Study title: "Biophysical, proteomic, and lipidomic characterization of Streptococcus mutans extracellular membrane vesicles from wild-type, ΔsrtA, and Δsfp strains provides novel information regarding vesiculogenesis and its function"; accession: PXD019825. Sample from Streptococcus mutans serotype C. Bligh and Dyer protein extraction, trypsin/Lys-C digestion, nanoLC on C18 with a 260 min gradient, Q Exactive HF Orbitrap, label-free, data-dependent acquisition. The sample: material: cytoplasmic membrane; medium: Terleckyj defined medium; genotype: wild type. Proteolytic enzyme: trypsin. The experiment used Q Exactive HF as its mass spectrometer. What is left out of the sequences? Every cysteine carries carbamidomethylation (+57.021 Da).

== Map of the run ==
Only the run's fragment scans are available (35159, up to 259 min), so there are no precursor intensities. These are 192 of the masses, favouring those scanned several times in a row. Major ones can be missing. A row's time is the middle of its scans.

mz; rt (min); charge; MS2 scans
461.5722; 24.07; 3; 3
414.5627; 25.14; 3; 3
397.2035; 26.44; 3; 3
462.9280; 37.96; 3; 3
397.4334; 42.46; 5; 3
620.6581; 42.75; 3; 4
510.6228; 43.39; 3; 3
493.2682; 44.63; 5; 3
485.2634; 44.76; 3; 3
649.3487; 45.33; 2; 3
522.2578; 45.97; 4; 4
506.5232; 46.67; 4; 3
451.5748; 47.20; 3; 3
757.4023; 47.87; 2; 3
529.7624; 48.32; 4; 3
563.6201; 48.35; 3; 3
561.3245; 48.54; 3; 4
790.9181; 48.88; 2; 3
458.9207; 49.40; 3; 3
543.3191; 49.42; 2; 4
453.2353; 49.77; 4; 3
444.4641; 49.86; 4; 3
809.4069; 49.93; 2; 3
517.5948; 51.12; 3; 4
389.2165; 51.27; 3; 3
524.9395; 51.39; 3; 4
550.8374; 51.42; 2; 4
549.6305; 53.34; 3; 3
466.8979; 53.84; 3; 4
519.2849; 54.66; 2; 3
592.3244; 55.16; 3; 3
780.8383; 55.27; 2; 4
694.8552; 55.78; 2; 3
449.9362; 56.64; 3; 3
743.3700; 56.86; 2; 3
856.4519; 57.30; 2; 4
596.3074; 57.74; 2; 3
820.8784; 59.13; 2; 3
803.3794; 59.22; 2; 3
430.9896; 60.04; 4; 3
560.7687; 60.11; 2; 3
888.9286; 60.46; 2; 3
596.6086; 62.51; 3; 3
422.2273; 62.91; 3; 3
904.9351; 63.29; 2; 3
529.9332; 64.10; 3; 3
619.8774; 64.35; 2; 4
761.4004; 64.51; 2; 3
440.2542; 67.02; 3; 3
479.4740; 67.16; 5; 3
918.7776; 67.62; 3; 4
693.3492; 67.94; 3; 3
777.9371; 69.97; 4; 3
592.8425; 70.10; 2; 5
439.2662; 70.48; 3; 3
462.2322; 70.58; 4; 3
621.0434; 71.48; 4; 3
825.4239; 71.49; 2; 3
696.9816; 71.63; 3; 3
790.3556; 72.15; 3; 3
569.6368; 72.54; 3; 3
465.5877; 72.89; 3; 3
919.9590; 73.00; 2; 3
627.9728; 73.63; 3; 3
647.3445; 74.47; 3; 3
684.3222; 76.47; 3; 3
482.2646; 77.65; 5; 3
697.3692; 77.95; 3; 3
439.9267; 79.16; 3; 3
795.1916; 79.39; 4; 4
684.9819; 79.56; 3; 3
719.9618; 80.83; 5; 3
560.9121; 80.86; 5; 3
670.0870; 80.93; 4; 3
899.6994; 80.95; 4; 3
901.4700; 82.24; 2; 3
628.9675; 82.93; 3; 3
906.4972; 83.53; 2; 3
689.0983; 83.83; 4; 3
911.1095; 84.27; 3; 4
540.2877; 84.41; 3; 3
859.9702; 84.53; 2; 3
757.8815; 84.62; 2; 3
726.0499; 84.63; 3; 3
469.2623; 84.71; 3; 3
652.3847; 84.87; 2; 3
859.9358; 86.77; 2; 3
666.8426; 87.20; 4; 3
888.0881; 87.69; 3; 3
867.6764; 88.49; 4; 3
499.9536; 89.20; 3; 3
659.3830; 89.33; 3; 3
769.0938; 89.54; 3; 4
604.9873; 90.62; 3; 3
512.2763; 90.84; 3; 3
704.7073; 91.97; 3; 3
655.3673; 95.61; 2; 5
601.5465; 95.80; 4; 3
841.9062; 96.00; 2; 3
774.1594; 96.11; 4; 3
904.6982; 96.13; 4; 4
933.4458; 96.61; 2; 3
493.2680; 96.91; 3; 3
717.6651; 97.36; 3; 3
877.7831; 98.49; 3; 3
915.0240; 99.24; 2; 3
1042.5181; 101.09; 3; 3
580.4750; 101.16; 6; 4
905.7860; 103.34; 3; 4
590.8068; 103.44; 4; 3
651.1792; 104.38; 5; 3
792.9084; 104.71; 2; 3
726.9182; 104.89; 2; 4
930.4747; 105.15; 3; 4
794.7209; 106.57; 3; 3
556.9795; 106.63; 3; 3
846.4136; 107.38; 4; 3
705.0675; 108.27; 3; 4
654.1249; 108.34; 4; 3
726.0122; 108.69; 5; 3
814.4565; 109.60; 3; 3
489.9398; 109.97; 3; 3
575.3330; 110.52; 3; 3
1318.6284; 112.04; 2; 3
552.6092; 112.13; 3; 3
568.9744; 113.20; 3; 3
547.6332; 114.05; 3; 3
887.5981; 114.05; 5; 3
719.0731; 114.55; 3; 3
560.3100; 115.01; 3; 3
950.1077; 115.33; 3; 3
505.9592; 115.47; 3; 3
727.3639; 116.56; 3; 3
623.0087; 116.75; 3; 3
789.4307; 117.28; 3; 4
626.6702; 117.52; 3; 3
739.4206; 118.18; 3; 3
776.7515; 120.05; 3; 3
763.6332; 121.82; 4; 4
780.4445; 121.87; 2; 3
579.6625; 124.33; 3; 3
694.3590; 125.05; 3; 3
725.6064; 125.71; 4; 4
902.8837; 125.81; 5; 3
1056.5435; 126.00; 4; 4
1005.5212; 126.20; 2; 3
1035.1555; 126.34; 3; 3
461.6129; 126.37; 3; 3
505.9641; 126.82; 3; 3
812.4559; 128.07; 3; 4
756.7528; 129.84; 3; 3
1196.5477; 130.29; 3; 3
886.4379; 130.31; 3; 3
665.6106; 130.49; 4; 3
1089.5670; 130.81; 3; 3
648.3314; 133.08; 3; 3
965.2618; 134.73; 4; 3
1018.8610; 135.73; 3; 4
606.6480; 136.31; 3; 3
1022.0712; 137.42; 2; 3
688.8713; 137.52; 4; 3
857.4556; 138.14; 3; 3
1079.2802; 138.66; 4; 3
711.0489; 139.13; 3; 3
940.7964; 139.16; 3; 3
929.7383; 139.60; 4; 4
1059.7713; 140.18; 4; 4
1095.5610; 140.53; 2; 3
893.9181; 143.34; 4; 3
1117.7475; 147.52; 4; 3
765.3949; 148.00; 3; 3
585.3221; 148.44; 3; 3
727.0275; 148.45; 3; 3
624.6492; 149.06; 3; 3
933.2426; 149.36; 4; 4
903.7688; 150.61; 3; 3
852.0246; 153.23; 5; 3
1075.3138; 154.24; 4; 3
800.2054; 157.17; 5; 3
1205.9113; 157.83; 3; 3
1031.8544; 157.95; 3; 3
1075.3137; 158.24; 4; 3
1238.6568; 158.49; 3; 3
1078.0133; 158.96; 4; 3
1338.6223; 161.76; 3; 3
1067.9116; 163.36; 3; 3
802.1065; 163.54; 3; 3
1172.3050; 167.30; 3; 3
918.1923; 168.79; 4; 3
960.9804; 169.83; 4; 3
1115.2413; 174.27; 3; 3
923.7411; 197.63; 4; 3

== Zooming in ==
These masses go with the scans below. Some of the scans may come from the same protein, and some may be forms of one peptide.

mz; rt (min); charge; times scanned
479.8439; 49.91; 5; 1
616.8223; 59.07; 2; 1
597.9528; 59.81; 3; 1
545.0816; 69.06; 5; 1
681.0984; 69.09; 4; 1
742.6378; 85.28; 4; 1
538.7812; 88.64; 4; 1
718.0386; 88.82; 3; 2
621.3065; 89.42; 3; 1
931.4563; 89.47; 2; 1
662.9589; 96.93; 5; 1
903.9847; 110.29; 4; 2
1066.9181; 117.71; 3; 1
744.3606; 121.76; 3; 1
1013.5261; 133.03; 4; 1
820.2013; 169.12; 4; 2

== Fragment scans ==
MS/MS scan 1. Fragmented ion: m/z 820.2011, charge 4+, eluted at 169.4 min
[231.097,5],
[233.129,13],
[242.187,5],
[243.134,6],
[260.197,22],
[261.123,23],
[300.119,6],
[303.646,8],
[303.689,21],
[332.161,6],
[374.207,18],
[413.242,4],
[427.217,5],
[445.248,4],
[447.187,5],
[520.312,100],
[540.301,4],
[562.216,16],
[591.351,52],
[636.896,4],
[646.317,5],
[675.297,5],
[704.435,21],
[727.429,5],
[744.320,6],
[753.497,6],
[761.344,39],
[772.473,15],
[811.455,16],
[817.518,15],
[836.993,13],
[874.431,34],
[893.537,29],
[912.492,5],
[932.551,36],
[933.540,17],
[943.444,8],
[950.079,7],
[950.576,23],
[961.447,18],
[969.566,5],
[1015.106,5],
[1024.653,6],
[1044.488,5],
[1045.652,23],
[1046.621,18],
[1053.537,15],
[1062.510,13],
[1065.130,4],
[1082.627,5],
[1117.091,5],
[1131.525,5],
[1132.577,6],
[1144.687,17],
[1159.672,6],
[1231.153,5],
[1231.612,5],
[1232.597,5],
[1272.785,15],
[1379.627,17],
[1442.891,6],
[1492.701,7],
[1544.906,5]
Candidate peptides: {"KAPSFDDLSTSTEILETGIKVIDLLAPYLK": "99%"}
Fragment matches:
520.312: y(4)
591.351: y(5)
761.344: b(7)
932.551: y(8)
874.431: b(8)
893.537: y(16)^2
261.123: PY internal
260.197: y(2)
704.435: y(6)
961.447: b(9)
374.207: PYL internal
1144.687: y(10)
1379.627: b(13)
562.216: PSFDD internal
772.473: y(14)^2
1272.785: y(11)
817.518: y(7)
836.993: y(15)^2
233.129: PY-CO internal
1062.510: b(10)
943.444: b(9)-H2O
950.079: y(17)^2
1492.701: b(14)
332.161: PSF internal
243.134: EI internal
1442.891: y(13)
744.320: b(7)-NH3
1131.525: b(11)-H2O
242.187: y(2)-H2O
1231.153: b(23)^2
675.297: PSFDDL internal
447.187: PSFD internal
646.317: b(6)
231.097: TE internal
1232.597: b(12)-H2O
1117.091: b(21)^2
1044.488: b(10)-H2O
1065.130: y(19)^2
636.896: y(11)^2
413.242: DLLA internal

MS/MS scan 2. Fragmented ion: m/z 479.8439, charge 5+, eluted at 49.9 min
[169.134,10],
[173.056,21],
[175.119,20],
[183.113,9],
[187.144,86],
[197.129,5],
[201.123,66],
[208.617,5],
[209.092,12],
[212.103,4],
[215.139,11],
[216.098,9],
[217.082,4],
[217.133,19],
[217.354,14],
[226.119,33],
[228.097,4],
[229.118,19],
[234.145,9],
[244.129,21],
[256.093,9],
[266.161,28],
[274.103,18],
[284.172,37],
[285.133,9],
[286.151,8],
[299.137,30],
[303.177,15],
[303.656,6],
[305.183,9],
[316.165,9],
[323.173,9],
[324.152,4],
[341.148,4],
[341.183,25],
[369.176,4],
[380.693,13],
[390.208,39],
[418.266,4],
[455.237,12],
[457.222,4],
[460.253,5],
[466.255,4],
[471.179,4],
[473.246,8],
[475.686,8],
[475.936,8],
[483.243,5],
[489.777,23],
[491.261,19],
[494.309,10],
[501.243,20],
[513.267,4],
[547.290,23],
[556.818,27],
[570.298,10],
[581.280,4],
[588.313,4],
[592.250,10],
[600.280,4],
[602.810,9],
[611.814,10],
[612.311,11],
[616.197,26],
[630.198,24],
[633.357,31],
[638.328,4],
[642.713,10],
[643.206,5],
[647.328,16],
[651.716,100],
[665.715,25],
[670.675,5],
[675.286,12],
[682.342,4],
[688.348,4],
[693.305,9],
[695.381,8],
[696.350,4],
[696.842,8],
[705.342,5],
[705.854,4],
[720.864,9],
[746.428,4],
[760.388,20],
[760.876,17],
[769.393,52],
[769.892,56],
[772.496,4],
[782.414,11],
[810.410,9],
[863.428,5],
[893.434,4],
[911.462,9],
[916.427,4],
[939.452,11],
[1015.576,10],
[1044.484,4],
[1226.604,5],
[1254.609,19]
Candidate peptides: {"GDTIDLDKPFAEDAERQPIHK": "99%"}
Fragment matches:
769.892: y(13)^2 isotope
769.393: y(13)^2
284.172: y(2)
266.161: y(2)-H2O
341.183: DKP internal
547.290: y(9)^2
489.777: y(8)^2
173.056: b(2)
760.388: y(13)-H2O^2
274.103: b(3)
760.876: y(13)-NH3^2
647.328: y(11)^2
303.177: y(7)^3
612.311: y(10)^2 isotope
611.814: y(10)^2
494.309: y(4)
602.810: y(10)-H2O^2
316.165: PFA internal
256.093: b(3)-H2O
720.864: y(12)^2
638.328: y(11)-H2O^2
369.176: b(4)-H2O
513.267: y(13)^3

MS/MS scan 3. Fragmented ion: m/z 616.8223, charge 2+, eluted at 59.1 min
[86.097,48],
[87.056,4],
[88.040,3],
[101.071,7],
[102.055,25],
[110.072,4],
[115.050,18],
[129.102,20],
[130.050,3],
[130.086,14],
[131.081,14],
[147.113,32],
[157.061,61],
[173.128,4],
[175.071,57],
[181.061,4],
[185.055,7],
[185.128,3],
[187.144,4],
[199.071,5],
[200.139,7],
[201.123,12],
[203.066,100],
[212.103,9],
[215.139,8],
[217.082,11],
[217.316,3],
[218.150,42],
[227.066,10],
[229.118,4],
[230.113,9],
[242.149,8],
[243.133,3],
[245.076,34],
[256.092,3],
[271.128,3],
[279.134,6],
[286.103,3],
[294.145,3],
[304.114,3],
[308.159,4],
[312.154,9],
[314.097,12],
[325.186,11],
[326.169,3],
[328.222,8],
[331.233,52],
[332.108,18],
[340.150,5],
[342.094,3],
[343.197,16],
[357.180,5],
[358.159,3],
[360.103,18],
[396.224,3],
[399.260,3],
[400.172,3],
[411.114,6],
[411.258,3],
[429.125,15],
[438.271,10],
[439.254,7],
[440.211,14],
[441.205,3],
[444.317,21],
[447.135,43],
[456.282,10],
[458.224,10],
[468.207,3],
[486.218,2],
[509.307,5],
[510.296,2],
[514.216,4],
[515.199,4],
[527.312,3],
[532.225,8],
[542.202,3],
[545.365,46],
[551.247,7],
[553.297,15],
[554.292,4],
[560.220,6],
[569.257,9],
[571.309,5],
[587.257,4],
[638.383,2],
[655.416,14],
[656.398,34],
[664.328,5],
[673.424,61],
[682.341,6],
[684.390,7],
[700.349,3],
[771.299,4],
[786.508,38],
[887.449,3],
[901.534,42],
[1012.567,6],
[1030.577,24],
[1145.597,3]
Candidate peptides: {"SDEDIQTILAK": "99%"}
Fragment matches:
203.066: b(2)
673.424: y(6)
175.071: a(2)
331.233: y(3)
86.097: imm(L/I)
545.365: y(5)
447.135: b(4)
901.534: y(8)
218.150: y(2)
786.508: y(7)
245.076: DE internal
656.398: y(6)-NH3
147.113: y(1)
102.055: imm(E)
1030.577: y(9)
444.317: y(4)
129.102: y(1)-H2O
332.108: b(3)
360.103: DED internal
343.197: IQT internal
429.125: b(4)-H2O
130.086: y(1)-NH3
655.416: y(6)-H2O
201.123: y(2)-NH3
314.097: b(3)-H2O
325.186: IQT-H2O internal
217.082: DE-CO internal
227.066: DE-H2O internal
458.224: DIQT internal
456.282: IQTI internal
212.103: QT-H2O internal
230.113: QT internal
532.225: a(5)
215.139: TI internal
242.149: IQ internal
328.222: TIL internal
101.071: imm(Q)
185.055: b(2)-H2O
200.139: y(2)-H2O
1012.567: y(9)-H2O
560.220: b(5)
340.150: EDI-H2O internal
229.118: DI internal
187.144: TI-CO internal
88.040: imm(D)
399.260: TILA internal
342.094: DED-H2O internal
358.159: EDI internal
185.128: LA internal
304.114: a(3)
1145.597: y(10)
486.218: EDIQ internal

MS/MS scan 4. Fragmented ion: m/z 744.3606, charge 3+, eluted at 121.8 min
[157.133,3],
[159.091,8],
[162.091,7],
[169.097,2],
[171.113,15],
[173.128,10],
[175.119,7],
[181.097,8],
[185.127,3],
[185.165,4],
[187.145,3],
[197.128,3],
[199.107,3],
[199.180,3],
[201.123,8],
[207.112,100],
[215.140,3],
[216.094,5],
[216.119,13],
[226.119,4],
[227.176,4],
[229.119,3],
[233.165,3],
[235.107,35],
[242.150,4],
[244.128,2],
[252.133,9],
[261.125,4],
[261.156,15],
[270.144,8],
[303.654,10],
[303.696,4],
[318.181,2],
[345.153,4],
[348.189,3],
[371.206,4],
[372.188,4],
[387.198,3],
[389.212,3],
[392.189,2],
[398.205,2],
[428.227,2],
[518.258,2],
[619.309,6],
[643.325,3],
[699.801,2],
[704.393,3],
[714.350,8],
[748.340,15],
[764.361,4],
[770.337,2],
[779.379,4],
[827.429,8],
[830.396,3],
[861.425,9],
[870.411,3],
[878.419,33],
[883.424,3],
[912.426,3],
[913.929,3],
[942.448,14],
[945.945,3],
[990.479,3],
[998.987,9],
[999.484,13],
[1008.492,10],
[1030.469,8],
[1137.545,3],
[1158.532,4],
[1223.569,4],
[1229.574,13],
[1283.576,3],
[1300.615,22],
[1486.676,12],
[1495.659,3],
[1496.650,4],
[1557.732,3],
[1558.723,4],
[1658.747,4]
Candidate peptides: {"SFLGAPTAWAAQFIETEQNK, carrying a sodium ion in place of a proton (+21.982 Da) at an undetermined site": "90%"}
Fragment matches:
207.112: a(2)
235.107: b(2)
878.419: y(15)^2
1300.615: y(11)
261.156: y(2)
171.113: LG internal
942.448: y(17)^2
1229.574: y(10)
999.484: y(18)^2 isotope
1486.676: y(12)
998.987: y(18)^2
252.133: APT-H2O internal
181.097: PT-H2O internal
270.144: APT internal
1030.469: y(8)
159.091: imm(W)
619.309: y(5)
1558.723: y(13) isotope
371.206: y(3)-H2O
242.150: LGA internal
779.379: y(13)^2
1658.747: y(14)
372.188: y(3)-NH3
1158.532: y(9)
226.119: GAP internal
1283.576: y(11)-NH3
1557.732: y(13)
387.198: b(4)-H2O
990.479: y(18)-NH3^2
913.929: y(16)^2
389.212: y(3)
348.189: b(3)
883.424: y(7)
199.107: PT internal
770.337: y(6)
518.258: y(4)
318.181: FLG internal
169.097: AP internal
244.128: y(2)-NH3

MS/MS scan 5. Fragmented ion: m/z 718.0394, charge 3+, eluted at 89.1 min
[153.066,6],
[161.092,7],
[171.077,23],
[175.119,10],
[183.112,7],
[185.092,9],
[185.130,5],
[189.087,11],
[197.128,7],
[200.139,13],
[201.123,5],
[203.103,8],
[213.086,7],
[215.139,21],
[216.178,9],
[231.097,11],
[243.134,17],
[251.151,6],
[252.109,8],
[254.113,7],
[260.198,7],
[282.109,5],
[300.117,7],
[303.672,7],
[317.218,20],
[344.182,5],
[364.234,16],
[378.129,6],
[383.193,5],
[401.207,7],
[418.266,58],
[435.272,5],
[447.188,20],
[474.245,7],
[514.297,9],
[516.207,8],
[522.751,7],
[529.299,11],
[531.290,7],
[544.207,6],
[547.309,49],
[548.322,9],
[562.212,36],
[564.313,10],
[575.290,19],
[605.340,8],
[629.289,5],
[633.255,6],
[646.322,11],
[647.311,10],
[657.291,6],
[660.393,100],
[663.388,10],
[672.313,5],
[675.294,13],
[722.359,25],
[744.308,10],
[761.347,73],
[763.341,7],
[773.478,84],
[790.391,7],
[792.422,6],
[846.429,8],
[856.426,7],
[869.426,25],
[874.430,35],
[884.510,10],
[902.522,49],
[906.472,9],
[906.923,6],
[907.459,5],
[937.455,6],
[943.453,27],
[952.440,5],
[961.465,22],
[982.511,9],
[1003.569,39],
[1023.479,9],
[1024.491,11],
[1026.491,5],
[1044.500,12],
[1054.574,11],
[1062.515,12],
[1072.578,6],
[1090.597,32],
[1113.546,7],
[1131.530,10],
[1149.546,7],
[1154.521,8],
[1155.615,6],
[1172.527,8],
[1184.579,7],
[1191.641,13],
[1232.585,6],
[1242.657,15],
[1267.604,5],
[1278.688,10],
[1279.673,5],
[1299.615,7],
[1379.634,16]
Against scan 1, this peptide measures about 1125.68 Da lighter. The peaks in common include scan 1's b(6), b(7), b(8), b(9), b(10), b(13) and y(2). Moved by the same mass: that scan's y(13) to 317.218 (y(3) here).
Candidate peptides: {"KAPSFDDLSTSTEILETGIK": "99%"}
Fragment matches:
660.393: y(6)
773.478: y(7)
761.347: b(7)
418.266: y(4)
902.522: y(8)
547.309: y(5)
1003.569: y(9)
562.212: PSFDD internal
874.430: b(8)
1090.597: y(10)
943.453: b(9)-H2O
171.077: ST-H2O internal
961.465: b(9)
215.139: EI-CO internal
317.218: y(3)
447.188: PSFD internal
243.134: EI internal
1379.634: b(13)
1191.641: y(11)
200.139: b(2)
1062.515: b(10)
1044.500: b(10)-H2O
529.299: y(5)-H2O
231.097: TE internal
646.322: b(6)
189.087: ST internal
884.510: y(8)-H2O
1278.688: y(12)
1131.530: b(11)-H2O
185.092: PS internal
203.103: TE-CO internal
260.198: y(2)
856.426: b(8)-H2O
213.086: TE-H2O internal
531.290: b(5)
522.751: b(10)-H2O^2
161.092: ST-CO internal
1149.546: b(11)
183.112: b(2)-NH3
1232.585: b(12)-H2O
378.129: FDD internal
1072.578: y(10)-H2O
201.123: y(4)-NH3^2
344.182: TEI internal
629.289: b(6)-NH3

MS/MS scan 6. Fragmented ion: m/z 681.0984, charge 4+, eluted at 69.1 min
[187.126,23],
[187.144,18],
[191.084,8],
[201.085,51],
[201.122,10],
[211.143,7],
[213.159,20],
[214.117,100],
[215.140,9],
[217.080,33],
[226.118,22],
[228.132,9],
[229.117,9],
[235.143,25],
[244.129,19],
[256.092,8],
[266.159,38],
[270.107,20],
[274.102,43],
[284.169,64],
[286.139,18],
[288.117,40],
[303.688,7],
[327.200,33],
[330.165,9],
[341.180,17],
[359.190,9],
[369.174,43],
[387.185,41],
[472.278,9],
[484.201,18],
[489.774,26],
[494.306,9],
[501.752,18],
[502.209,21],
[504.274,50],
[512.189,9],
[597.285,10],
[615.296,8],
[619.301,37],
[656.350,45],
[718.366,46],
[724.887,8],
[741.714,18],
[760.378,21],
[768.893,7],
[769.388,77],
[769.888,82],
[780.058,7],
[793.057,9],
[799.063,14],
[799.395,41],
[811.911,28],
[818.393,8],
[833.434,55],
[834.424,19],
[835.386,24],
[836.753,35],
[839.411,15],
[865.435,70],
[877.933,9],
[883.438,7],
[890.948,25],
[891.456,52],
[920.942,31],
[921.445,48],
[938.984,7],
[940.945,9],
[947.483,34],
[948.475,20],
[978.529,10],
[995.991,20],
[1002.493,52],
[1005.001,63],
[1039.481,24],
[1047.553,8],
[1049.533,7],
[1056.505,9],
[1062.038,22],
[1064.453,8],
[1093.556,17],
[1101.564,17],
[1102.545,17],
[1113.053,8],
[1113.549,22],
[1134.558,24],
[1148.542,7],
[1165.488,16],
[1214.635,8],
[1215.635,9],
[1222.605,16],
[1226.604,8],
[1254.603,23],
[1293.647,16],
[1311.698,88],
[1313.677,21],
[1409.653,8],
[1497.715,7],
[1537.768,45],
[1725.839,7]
Relative to scan 2, the neutral mass is about 326.18 Da heavier. The peaks in common include that scan's y(2), y(4), y(8)^2 and y(13)^2.
Candidate peptides: {"NVLGDTIDLDKPFAEDAERQPIHK": "99%"}
Fragment matches:
214.117: b(2)
769.888: y(13)^2 isotope
769.388: y(13)^2
284.169: y(2)
1005.001: y(17)^2
833.434: y(14)^2
891.456: y(15)^2 isotope
1537.768: y(13)
274.102: GDT internal
387.185: LGDT internal
266.159: y(2)-H2O
836.753: y(22)^3
947.483: y(16)^2
327.200: b(3)
489.774: y(8)^2
890.948: y(15)^2
1039.481: b(10)-NH3
760.378: y(13)-H2O^2
995.991: y(17)-H2O^2
741.714: y(19)^3
286.139: LGD internal
1093.556: y(9)
341.180: DKP internal
1293.647: y(11)
1222.605: y(10)
799.063: y(21)^3
494.306: y(4)
330.165: DTI internal
1056.505: b(10)
256.092: GDT-H2O internal
938.984: y(16)-NH3^2
1725.839: b(16)-H2O
780.058: y(20)^3

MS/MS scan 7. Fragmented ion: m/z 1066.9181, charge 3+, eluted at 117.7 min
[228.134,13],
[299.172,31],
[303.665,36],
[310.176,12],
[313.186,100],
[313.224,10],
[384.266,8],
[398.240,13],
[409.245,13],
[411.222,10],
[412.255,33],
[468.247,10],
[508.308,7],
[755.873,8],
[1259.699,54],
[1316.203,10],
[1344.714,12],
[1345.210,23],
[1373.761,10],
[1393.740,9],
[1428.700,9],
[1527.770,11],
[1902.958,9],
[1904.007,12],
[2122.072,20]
Candidate peptides: unknown

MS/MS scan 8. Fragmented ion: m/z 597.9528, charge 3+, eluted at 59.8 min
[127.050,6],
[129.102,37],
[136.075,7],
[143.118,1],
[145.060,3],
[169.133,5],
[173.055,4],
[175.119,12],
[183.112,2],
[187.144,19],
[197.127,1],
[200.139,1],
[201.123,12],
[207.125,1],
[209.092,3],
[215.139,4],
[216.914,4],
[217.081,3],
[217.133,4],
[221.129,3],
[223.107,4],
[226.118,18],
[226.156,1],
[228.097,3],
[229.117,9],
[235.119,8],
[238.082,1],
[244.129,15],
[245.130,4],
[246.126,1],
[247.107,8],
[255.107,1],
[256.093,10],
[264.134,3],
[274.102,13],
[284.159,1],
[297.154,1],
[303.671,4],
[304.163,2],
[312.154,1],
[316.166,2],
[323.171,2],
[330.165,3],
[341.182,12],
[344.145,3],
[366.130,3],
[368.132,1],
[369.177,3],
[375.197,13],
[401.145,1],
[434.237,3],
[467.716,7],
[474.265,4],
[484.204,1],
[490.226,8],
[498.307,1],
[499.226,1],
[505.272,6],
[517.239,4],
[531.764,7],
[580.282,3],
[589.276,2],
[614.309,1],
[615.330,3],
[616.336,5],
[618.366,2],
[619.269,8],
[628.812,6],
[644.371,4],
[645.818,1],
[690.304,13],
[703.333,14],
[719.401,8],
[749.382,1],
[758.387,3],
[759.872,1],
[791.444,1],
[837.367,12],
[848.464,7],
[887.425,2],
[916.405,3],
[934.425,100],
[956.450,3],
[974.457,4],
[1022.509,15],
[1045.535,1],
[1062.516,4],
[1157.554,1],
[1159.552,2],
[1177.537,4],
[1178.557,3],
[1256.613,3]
Against scan 2, the neutral mass is about 603.35 Da lighter. The peaks in common include scan 2's b(2) and b(3). Moved by the same mass, divided by the ion's charge: that scan's y(13)^2 to 467.716 (y(8)^2 here).
Candidate peptides: {"GDTIDLDKPFAEDAER": "99%"}
Fragment matches:
934.425: y(8)
187.144: TI-CO internal
244.129: DK internal
703.333: y(12)^2
274.102: b(3)
690.304: y(6)
375.197: y(3)
175.119: y(1)
341.182: DKP internal
201.123: ID-CO internal
837.367: y(7)
256.093: b(3)-H2O
229.117: ID internal
490.226: y(4)
619.269: y(5)
467.716: y(8)^2
531.764: y(9)^2
245.130: PF internal
1177.537: y(10)
217.133: PF-CO internal
173.055: b(2)
1062.516: y(9)
215.139: TI internal
916.405: y(8)-H2O
344.145: DLD internal
369.177: b(4)-H2O
330.165: DTI internal
217.081: DT internal
145.060: a(2)
1159.552: y(10)-H2O
316.166: PFA internal
304.163: y(2)
589.276: y(10)^2
484.204: b(5)-H2O
197.127: TI-H2O internal
759.872: y(13)^2
645.818: y(11)^2
312.154: DTI-H2O internal
226.156: KP internal

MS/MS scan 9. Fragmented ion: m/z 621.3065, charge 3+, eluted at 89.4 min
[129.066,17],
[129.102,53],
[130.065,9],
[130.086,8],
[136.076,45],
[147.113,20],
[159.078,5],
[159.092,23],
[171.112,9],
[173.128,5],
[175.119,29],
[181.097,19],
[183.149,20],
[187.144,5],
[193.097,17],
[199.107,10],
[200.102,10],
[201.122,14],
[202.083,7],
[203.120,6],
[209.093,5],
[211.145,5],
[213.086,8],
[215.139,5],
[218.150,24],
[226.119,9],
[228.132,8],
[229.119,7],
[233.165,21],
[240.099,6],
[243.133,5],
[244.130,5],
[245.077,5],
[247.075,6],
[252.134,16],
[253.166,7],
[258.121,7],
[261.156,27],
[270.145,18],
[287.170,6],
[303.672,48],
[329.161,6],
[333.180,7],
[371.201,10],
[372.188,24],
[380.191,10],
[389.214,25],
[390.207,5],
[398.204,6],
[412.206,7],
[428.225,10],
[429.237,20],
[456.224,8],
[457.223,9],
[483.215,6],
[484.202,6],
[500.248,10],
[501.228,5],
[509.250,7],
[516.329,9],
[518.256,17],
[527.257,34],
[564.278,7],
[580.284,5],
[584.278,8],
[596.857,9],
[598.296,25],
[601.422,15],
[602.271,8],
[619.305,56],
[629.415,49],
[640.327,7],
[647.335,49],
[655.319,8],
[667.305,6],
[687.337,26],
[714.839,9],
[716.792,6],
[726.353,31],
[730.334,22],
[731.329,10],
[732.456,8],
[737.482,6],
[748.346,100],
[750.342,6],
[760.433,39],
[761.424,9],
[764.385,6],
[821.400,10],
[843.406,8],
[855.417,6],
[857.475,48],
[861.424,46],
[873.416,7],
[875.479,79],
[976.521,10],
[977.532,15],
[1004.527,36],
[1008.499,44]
Against scan 4, the neutral mass is about 369.16 Da lighter. Shared peaks include that scan's y(2), y(3), y(4) and y(5).
Candidate peptides: {"GAPTAWAAQFIETEQNK": "99%"}
Fragment matches:
748.346: y(6)
619.305: y(5)
129.102: y(1)-H2O
861.424: y(7)
1008.499: y(8)
527.257: PTAWA internal
726.353: b(8)
261.156: y(2)
389.214: y(3)
598.296: PTAWAA internal
372.188: y(3)-NH3
159.092: imm(W)
730.334: y(6)-H2O
147.113: y(1)
270.145: APT internal
518.256: y(4)
129.066: b(2)
252.134: APT-H2O internal
380.191: b(5)-H2O
500.248: y(4)-H2O
371.201: y(3)-H2O
226.119: b(3)
130.086: y(1)-NH3
456.224: PTAW internal
584.278: b(6)
655.319: b(7)
329.161: AWA internal
398.204: b(5)
501.228: y(4)-NH3
244.130: y(2)-NH3

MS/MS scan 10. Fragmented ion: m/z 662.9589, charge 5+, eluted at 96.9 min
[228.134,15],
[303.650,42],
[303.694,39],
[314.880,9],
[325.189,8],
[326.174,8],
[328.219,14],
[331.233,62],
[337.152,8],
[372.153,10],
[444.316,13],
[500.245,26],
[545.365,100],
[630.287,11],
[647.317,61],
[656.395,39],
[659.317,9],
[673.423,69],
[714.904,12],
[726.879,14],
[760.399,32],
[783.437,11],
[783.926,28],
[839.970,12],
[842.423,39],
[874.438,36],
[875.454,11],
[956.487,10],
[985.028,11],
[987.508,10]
Against scan 3, this peptide measures about 2078.13 Da heavier. The peaks in common include scan 3's y(3), y(4), y(5) and y(6).
Candidate peptides: {"KNQEFINIVTHQLLQSGKSDEDIQTILAK": "90%"}
Fragment matches:
545.365: y(5)
673.423: y(6)
331.233: y(3)
647.317: b(5)
656.395: y(6)-NH3
842.423: b(22)^3
874.438: b(7)
760.399: b(6)
500.245: b(4)
228.134: IN internal
726.879: b(12)^2
444.316: y(4)
839.970: b(14)^2
630.287: b(5)-NH3
985.028: y(18)-H2O^2
956.487: b(25)^3
372.153: NQE internal

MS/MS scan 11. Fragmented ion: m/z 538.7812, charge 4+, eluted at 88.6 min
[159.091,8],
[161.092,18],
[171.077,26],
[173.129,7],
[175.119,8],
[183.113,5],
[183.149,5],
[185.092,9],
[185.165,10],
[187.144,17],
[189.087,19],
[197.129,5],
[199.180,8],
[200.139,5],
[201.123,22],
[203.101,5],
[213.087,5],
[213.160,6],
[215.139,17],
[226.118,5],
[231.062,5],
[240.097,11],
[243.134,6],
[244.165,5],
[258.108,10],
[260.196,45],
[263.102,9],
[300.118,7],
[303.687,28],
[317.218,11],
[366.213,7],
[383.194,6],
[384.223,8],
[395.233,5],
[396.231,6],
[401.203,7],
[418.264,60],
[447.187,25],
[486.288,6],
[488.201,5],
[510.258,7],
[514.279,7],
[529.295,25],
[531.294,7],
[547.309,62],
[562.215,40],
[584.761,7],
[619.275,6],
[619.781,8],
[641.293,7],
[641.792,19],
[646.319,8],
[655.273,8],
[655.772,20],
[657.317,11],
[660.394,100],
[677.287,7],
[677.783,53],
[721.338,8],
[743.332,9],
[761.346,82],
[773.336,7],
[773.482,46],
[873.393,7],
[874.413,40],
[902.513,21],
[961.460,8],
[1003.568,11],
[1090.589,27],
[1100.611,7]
The same neutral mass as scan 5, in a different charge state and at about the same time. Recurring here: that scan's y(3), y(4), y(5), y(6), y(7), y(8), y(9) and y(10).
Candidate peptides: {"KAPSFDDLSTSTEILETGIK": "99%"}
Fragment matches:
660.394: y(6)
761.346: b(7)
547.309: y(5)
418.264: y(4)
773.482: y(7)
260.196: y(2)
562.215: PSFDD internal
1090.589: y(10)
171.077: ST-H2O internal
529.295: y(5)-H2O
447.187: PSFD internal
201.123: y(4)-NH3^2
902.513: y(8)
189.087: ST internal
161.092: ST-CO internal
215.139: EI-CO internal
1003.568: y(9)
317.218: y(3)
185.092: PS internal
743.332: b(7)-H2O
263.102: FD internal
646.319: b(6)
384.223: b(4)
961.460: b(9)
531.294: b(5)
401.203: LETG internal
366.213: b(4)-H2O
243.134: EI internal
231.062: DD internal
183.113: b(2)-NH3
200.139: b(2)

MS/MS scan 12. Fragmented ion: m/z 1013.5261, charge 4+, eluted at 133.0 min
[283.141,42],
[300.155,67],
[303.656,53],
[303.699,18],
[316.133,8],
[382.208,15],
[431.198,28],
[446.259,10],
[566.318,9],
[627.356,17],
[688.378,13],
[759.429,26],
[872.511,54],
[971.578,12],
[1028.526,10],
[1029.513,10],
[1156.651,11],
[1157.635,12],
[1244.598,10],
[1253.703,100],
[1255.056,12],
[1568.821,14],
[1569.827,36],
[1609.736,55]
Candidate peptides: unassigned

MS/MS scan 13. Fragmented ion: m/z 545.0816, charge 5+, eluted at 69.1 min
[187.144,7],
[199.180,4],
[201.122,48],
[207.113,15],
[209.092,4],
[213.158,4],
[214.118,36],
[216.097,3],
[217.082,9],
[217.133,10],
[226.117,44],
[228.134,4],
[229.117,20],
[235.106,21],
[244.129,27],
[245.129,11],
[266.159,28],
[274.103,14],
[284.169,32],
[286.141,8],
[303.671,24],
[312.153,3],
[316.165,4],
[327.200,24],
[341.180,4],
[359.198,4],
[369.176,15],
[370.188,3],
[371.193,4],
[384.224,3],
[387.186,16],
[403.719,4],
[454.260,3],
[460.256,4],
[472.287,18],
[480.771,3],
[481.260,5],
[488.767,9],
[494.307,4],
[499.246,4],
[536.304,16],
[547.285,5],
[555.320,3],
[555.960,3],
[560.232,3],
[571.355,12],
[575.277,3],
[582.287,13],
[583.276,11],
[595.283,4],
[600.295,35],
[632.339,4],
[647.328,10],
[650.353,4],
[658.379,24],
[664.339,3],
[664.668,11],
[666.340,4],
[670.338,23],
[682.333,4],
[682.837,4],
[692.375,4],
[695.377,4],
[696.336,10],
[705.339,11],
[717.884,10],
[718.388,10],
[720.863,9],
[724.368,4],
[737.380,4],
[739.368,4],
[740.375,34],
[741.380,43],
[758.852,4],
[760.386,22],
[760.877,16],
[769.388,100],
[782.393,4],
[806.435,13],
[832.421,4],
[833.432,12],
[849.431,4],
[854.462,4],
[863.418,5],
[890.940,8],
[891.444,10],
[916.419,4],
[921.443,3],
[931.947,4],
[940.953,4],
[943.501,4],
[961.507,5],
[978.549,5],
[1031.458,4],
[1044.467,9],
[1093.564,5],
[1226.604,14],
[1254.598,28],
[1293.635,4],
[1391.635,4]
Same neutral mass as scan 6, at another charge and at about the same time. The peaks in common include that scan's b(3), y(2), y(4), y(9), y(11), y(13)^2, y(14)^2 and y(15)^2.
Candidate peptides: {"NVLGDTIDLDKPFAEDAERQPIHK": "99%"}
Fragment matches:
769.388: y(13)^2
741.380: b(14)-H2O^2
214.118: b(2)
600.295: b(6)
284.169: y(2)
266.159: y(2)-H2O
327.200: b(3)
670.338: y(17)^3
760.386: y(13)-H2O^2
387.186: LGDT internal
760.877: y(13)-NH3^2
274.103: GDT internal
582.287: b(6)-H2O
833.432: y(14)^2
583.276: b(6)-NH3
647.328: y(11)^2
891.444: y(15)^2 isotope
720.863: y(12)^2
286.141: LGD internal
890.940: y(15)^2
863.418: b(16)-H2O^2
547.285: y(9)^2
481.260: y(8)-NH3^2
978.549: y(8)
1093.564: y(9)
961.507: y(8)-NH3
499.246: b(5)
341.180: DKP internal
632.339: b(12)-H2O^2
695.377: b(7)-H2O
316.165: PFA internal
1293.635: y(11)
494.307: y(4)
454.260: y(7)^2
555.960: y(14)^3
560.232: PFAED internal
384.224: b(4)
480.771: y(8)-H2O^2

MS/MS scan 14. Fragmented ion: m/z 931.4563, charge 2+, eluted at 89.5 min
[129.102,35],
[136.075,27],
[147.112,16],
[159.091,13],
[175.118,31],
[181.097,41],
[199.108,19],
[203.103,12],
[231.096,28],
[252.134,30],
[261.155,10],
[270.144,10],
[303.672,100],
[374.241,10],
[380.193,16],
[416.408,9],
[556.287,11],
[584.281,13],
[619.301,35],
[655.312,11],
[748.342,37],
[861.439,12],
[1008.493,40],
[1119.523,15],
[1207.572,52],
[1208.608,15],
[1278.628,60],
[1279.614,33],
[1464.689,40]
Same neutral mass as scan 9, in a different charge state and at about the same time. Shared peaks include that scan's b(6), b(7), y(1), y(2), y(5), y(6), y(7) and y(8).
Candidate peptides: {"GAPTAWAAQFIETEQNK": "99%"}
Fragment matches:
1278.628: y(11)
1207.572: y(10)
181.097: PT-H2O internal
1464.689: y(12)
1008.493: y(8)
748.342: y(6)
619.301: y(5)
129.102: y(1)-H2O
252.134: APT-H2O internal
231.096: ET internal
199.108: PT internal
380.193: b(5)-H2O
147.112: y(1)
1119.523: y(9)-NH3
584.281: b(6)
159.091: imm(W)
861.439: y(7)
203.103: ET-CO internal
655.312: b(7)
556.287: a(6)
270.144: APT internal
261.155: y(2)

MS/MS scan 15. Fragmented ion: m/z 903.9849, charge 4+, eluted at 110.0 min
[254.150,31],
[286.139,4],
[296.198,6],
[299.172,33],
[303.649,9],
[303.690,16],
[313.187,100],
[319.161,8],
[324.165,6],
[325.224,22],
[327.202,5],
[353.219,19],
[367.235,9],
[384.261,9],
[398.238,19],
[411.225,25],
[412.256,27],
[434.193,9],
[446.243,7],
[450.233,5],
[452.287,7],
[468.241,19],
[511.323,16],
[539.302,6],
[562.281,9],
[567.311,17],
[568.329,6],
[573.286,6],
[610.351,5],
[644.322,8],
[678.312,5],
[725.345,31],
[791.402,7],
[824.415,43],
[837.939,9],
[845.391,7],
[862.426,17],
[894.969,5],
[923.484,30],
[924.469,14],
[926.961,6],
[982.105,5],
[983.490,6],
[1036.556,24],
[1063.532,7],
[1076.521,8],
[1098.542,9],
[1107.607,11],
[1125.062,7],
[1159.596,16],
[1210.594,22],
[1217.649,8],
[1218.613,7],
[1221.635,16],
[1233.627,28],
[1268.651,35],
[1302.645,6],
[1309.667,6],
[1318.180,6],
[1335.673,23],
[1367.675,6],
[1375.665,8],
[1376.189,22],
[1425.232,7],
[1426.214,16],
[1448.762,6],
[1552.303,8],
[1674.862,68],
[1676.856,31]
Candidate peptides: {"IAQVVGPVVDVAFATDDKLPEINNALVVYKDGDK": "99%"}
Fragment matches:
313.187: b(3)
1674.862: y(15)
824.415: y(7)
1268.651: y(23)^2
299.172: AQV internal
254.150: VGP internal
725.345: y(6)
923.484: y(8)
412.256: b(4)
411.225: PVVD internal
1036.556: y(9)
1335.673: y(12)
398.238: AQVV internal
353.219: VVGP internal
511.323: b(5)
1159.596: y(21)^2
1221.635: y(11)
1107.607: y(10)
562.281: y(5)
837.939: y(15)^2
434.193: y(4)
384.261: a(4)
319.161: y(3)
1425.232: y(26)^2
1448.762: y(13)
296.198: PVV internal
1309.667: y(24)-NH3^2
1318.180: y(24)^2
327.202: QVV internal
286.139: DVA internal

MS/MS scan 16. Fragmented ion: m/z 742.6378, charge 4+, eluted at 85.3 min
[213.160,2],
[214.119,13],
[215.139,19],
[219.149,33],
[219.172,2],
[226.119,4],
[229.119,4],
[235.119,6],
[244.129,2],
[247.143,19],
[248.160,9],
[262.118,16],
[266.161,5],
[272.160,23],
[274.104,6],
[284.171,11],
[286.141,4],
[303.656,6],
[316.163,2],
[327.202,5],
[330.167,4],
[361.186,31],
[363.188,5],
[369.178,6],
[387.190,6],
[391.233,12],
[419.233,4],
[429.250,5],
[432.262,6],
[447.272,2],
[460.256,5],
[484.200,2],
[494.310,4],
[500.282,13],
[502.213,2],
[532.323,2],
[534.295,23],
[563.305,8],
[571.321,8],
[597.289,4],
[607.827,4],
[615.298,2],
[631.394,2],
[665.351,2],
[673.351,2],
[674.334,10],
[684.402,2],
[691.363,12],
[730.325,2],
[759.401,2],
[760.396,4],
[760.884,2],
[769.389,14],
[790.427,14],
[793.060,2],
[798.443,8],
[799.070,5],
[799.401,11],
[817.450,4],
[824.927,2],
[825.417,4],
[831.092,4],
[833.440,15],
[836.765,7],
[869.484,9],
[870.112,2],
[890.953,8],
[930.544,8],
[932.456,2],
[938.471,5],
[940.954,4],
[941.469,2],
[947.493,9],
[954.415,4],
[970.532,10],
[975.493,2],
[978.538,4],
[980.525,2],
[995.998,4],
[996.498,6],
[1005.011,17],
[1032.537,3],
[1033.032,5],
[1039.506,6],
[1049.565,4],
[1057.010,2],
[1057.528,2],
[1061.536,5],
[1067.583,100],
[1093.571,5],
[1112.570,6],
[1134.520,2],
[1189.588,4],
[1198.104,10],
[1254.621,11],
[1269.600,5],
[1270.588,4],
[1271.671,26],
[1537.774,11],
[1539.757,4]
Compared with scan 13, the neutral mass is about 246.15 Da heavier. Recurring here: scan 13's y(2), y(4), y(8), y(9), y(13)^2, y(14)^2 and y(15)^2.
Candidate peptides: {"VFNVLGDTIDLDKPFAEDAERQPIHK": "99%"}
Fragment matches:
219.149: a(2)
361.186: b(3)
247.143: b(2)
1005.011: y(17)^2
833.440: y(14)^2
769.389: y(13)^2
1537.774: y(13)
799.401: y(21)^3 isotope
284.171: y(2)
1254.621: y(22)^2
1198.104: y(21)^2
947.493: y(16)^2
890.953: y(15)^2
836.765: y(22)^3
387.190: LGDT internal
274.104: GDT internal
432.262: a(4)
996.498: y(17)-NH3^2
799.070: y(21)^3
327.202: NVL internal
1093.571: y(9)
266.161: y(2)-H2O
460.256: b(4)
938.471: y(16)-H2O^2
1061.536: y(18)^2
760.396: y(13)-H2O^2
978.538: y(8)
1189.588: y(21)-NH3^2
330.167: DTI internal
286.141: LGD internal
825.417: b(22)^3
995.998: y(17)-H2O^2
494.310: y(4)
760.884: y(13)-NH3^2
824.927: y(14)-NH3^2
1057.528: b(10)-NH3
316.163: PFA internal
Probable co-eluting peptide: TIGFPTANLAPLDR, 2+, precursor 743.41. Ions: b(2) 215.139, b(3) 272.160, y(4) 500.282, y(5) 571.321, y(6) 684.402, y(7) 798.443, y(8) 869.484, y(9) 970.532, y(10) 1067.583, y(12) 1271.671

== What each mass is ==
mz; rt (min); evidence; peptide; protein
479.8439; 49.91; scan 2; GDTIDLDKPFAEDAERQPIHK; atpD
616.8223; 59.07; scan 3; SDEDIQTILAK; DUF1129 domain-containing protein (A0AAX1K249)
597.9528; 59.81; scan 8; GDTIDLDKPFAEDAER; atpD
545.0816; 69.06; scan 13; NVLGDTIDLDKPFAEDAERQPIHK; atpD
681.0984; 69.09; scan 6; NVLGDTIDLDKPFAEDAERQPIHK; atpD
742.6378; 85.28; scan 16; VFNVLGDTIDLDKPFAEDAERQPIHK; atpD
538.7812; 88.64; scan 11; KAPSFDDLSTSTEILETGIK; atpD
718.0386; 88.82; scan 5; KAPSFDDLSTSTEILETGIK; atpD
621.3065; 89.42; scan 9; GAPTAWAAQFIETEQNK; DUF1129 domain-containing protein (A0AAX1K249)
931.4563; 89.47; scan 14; GAPTAWAAQFIETEQNK; DUF1129 domain-containing protein (A0AAX1K249)
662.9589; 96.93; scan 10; KNQEFINIVTHQLLQSGKSDEDIQTILAK; DUF1129 domain-containing protein (A0AAX1K249)
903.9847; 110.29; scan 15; IAQVVGPVVDVAFATDDKLPEINNALVVYKDGDK; atpD
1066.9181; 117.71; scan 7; no label; -
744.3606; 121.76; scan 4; SFLGAPTAWAAQFIETEQNK + a sodium ion in place of a proton (+21.982 Da) (site open); DUF1129 domain-containing protein (A0AAX1K249)
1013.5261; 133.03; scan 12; no label; -
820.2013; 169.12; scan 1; KAPSFDDLSTSTEILETGIKVIDLLAPYLK; atpD

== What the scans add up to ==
- Scans 1, 2, 5, 6, 8, 11, 13, 15 and 16: 7 peptides of ATP synthase subunit beta (atpD, P95789). These scans cover residues 6-39 and 92-147 of its 468 residues.
- Scans 3, 4, 9, 10 and 14: 4 peptides of DUF1129 domain-containing protein (IGS65_009185, A0AAX1K249). These scans cover residues 9-37 and 54-73 of its 220 residues.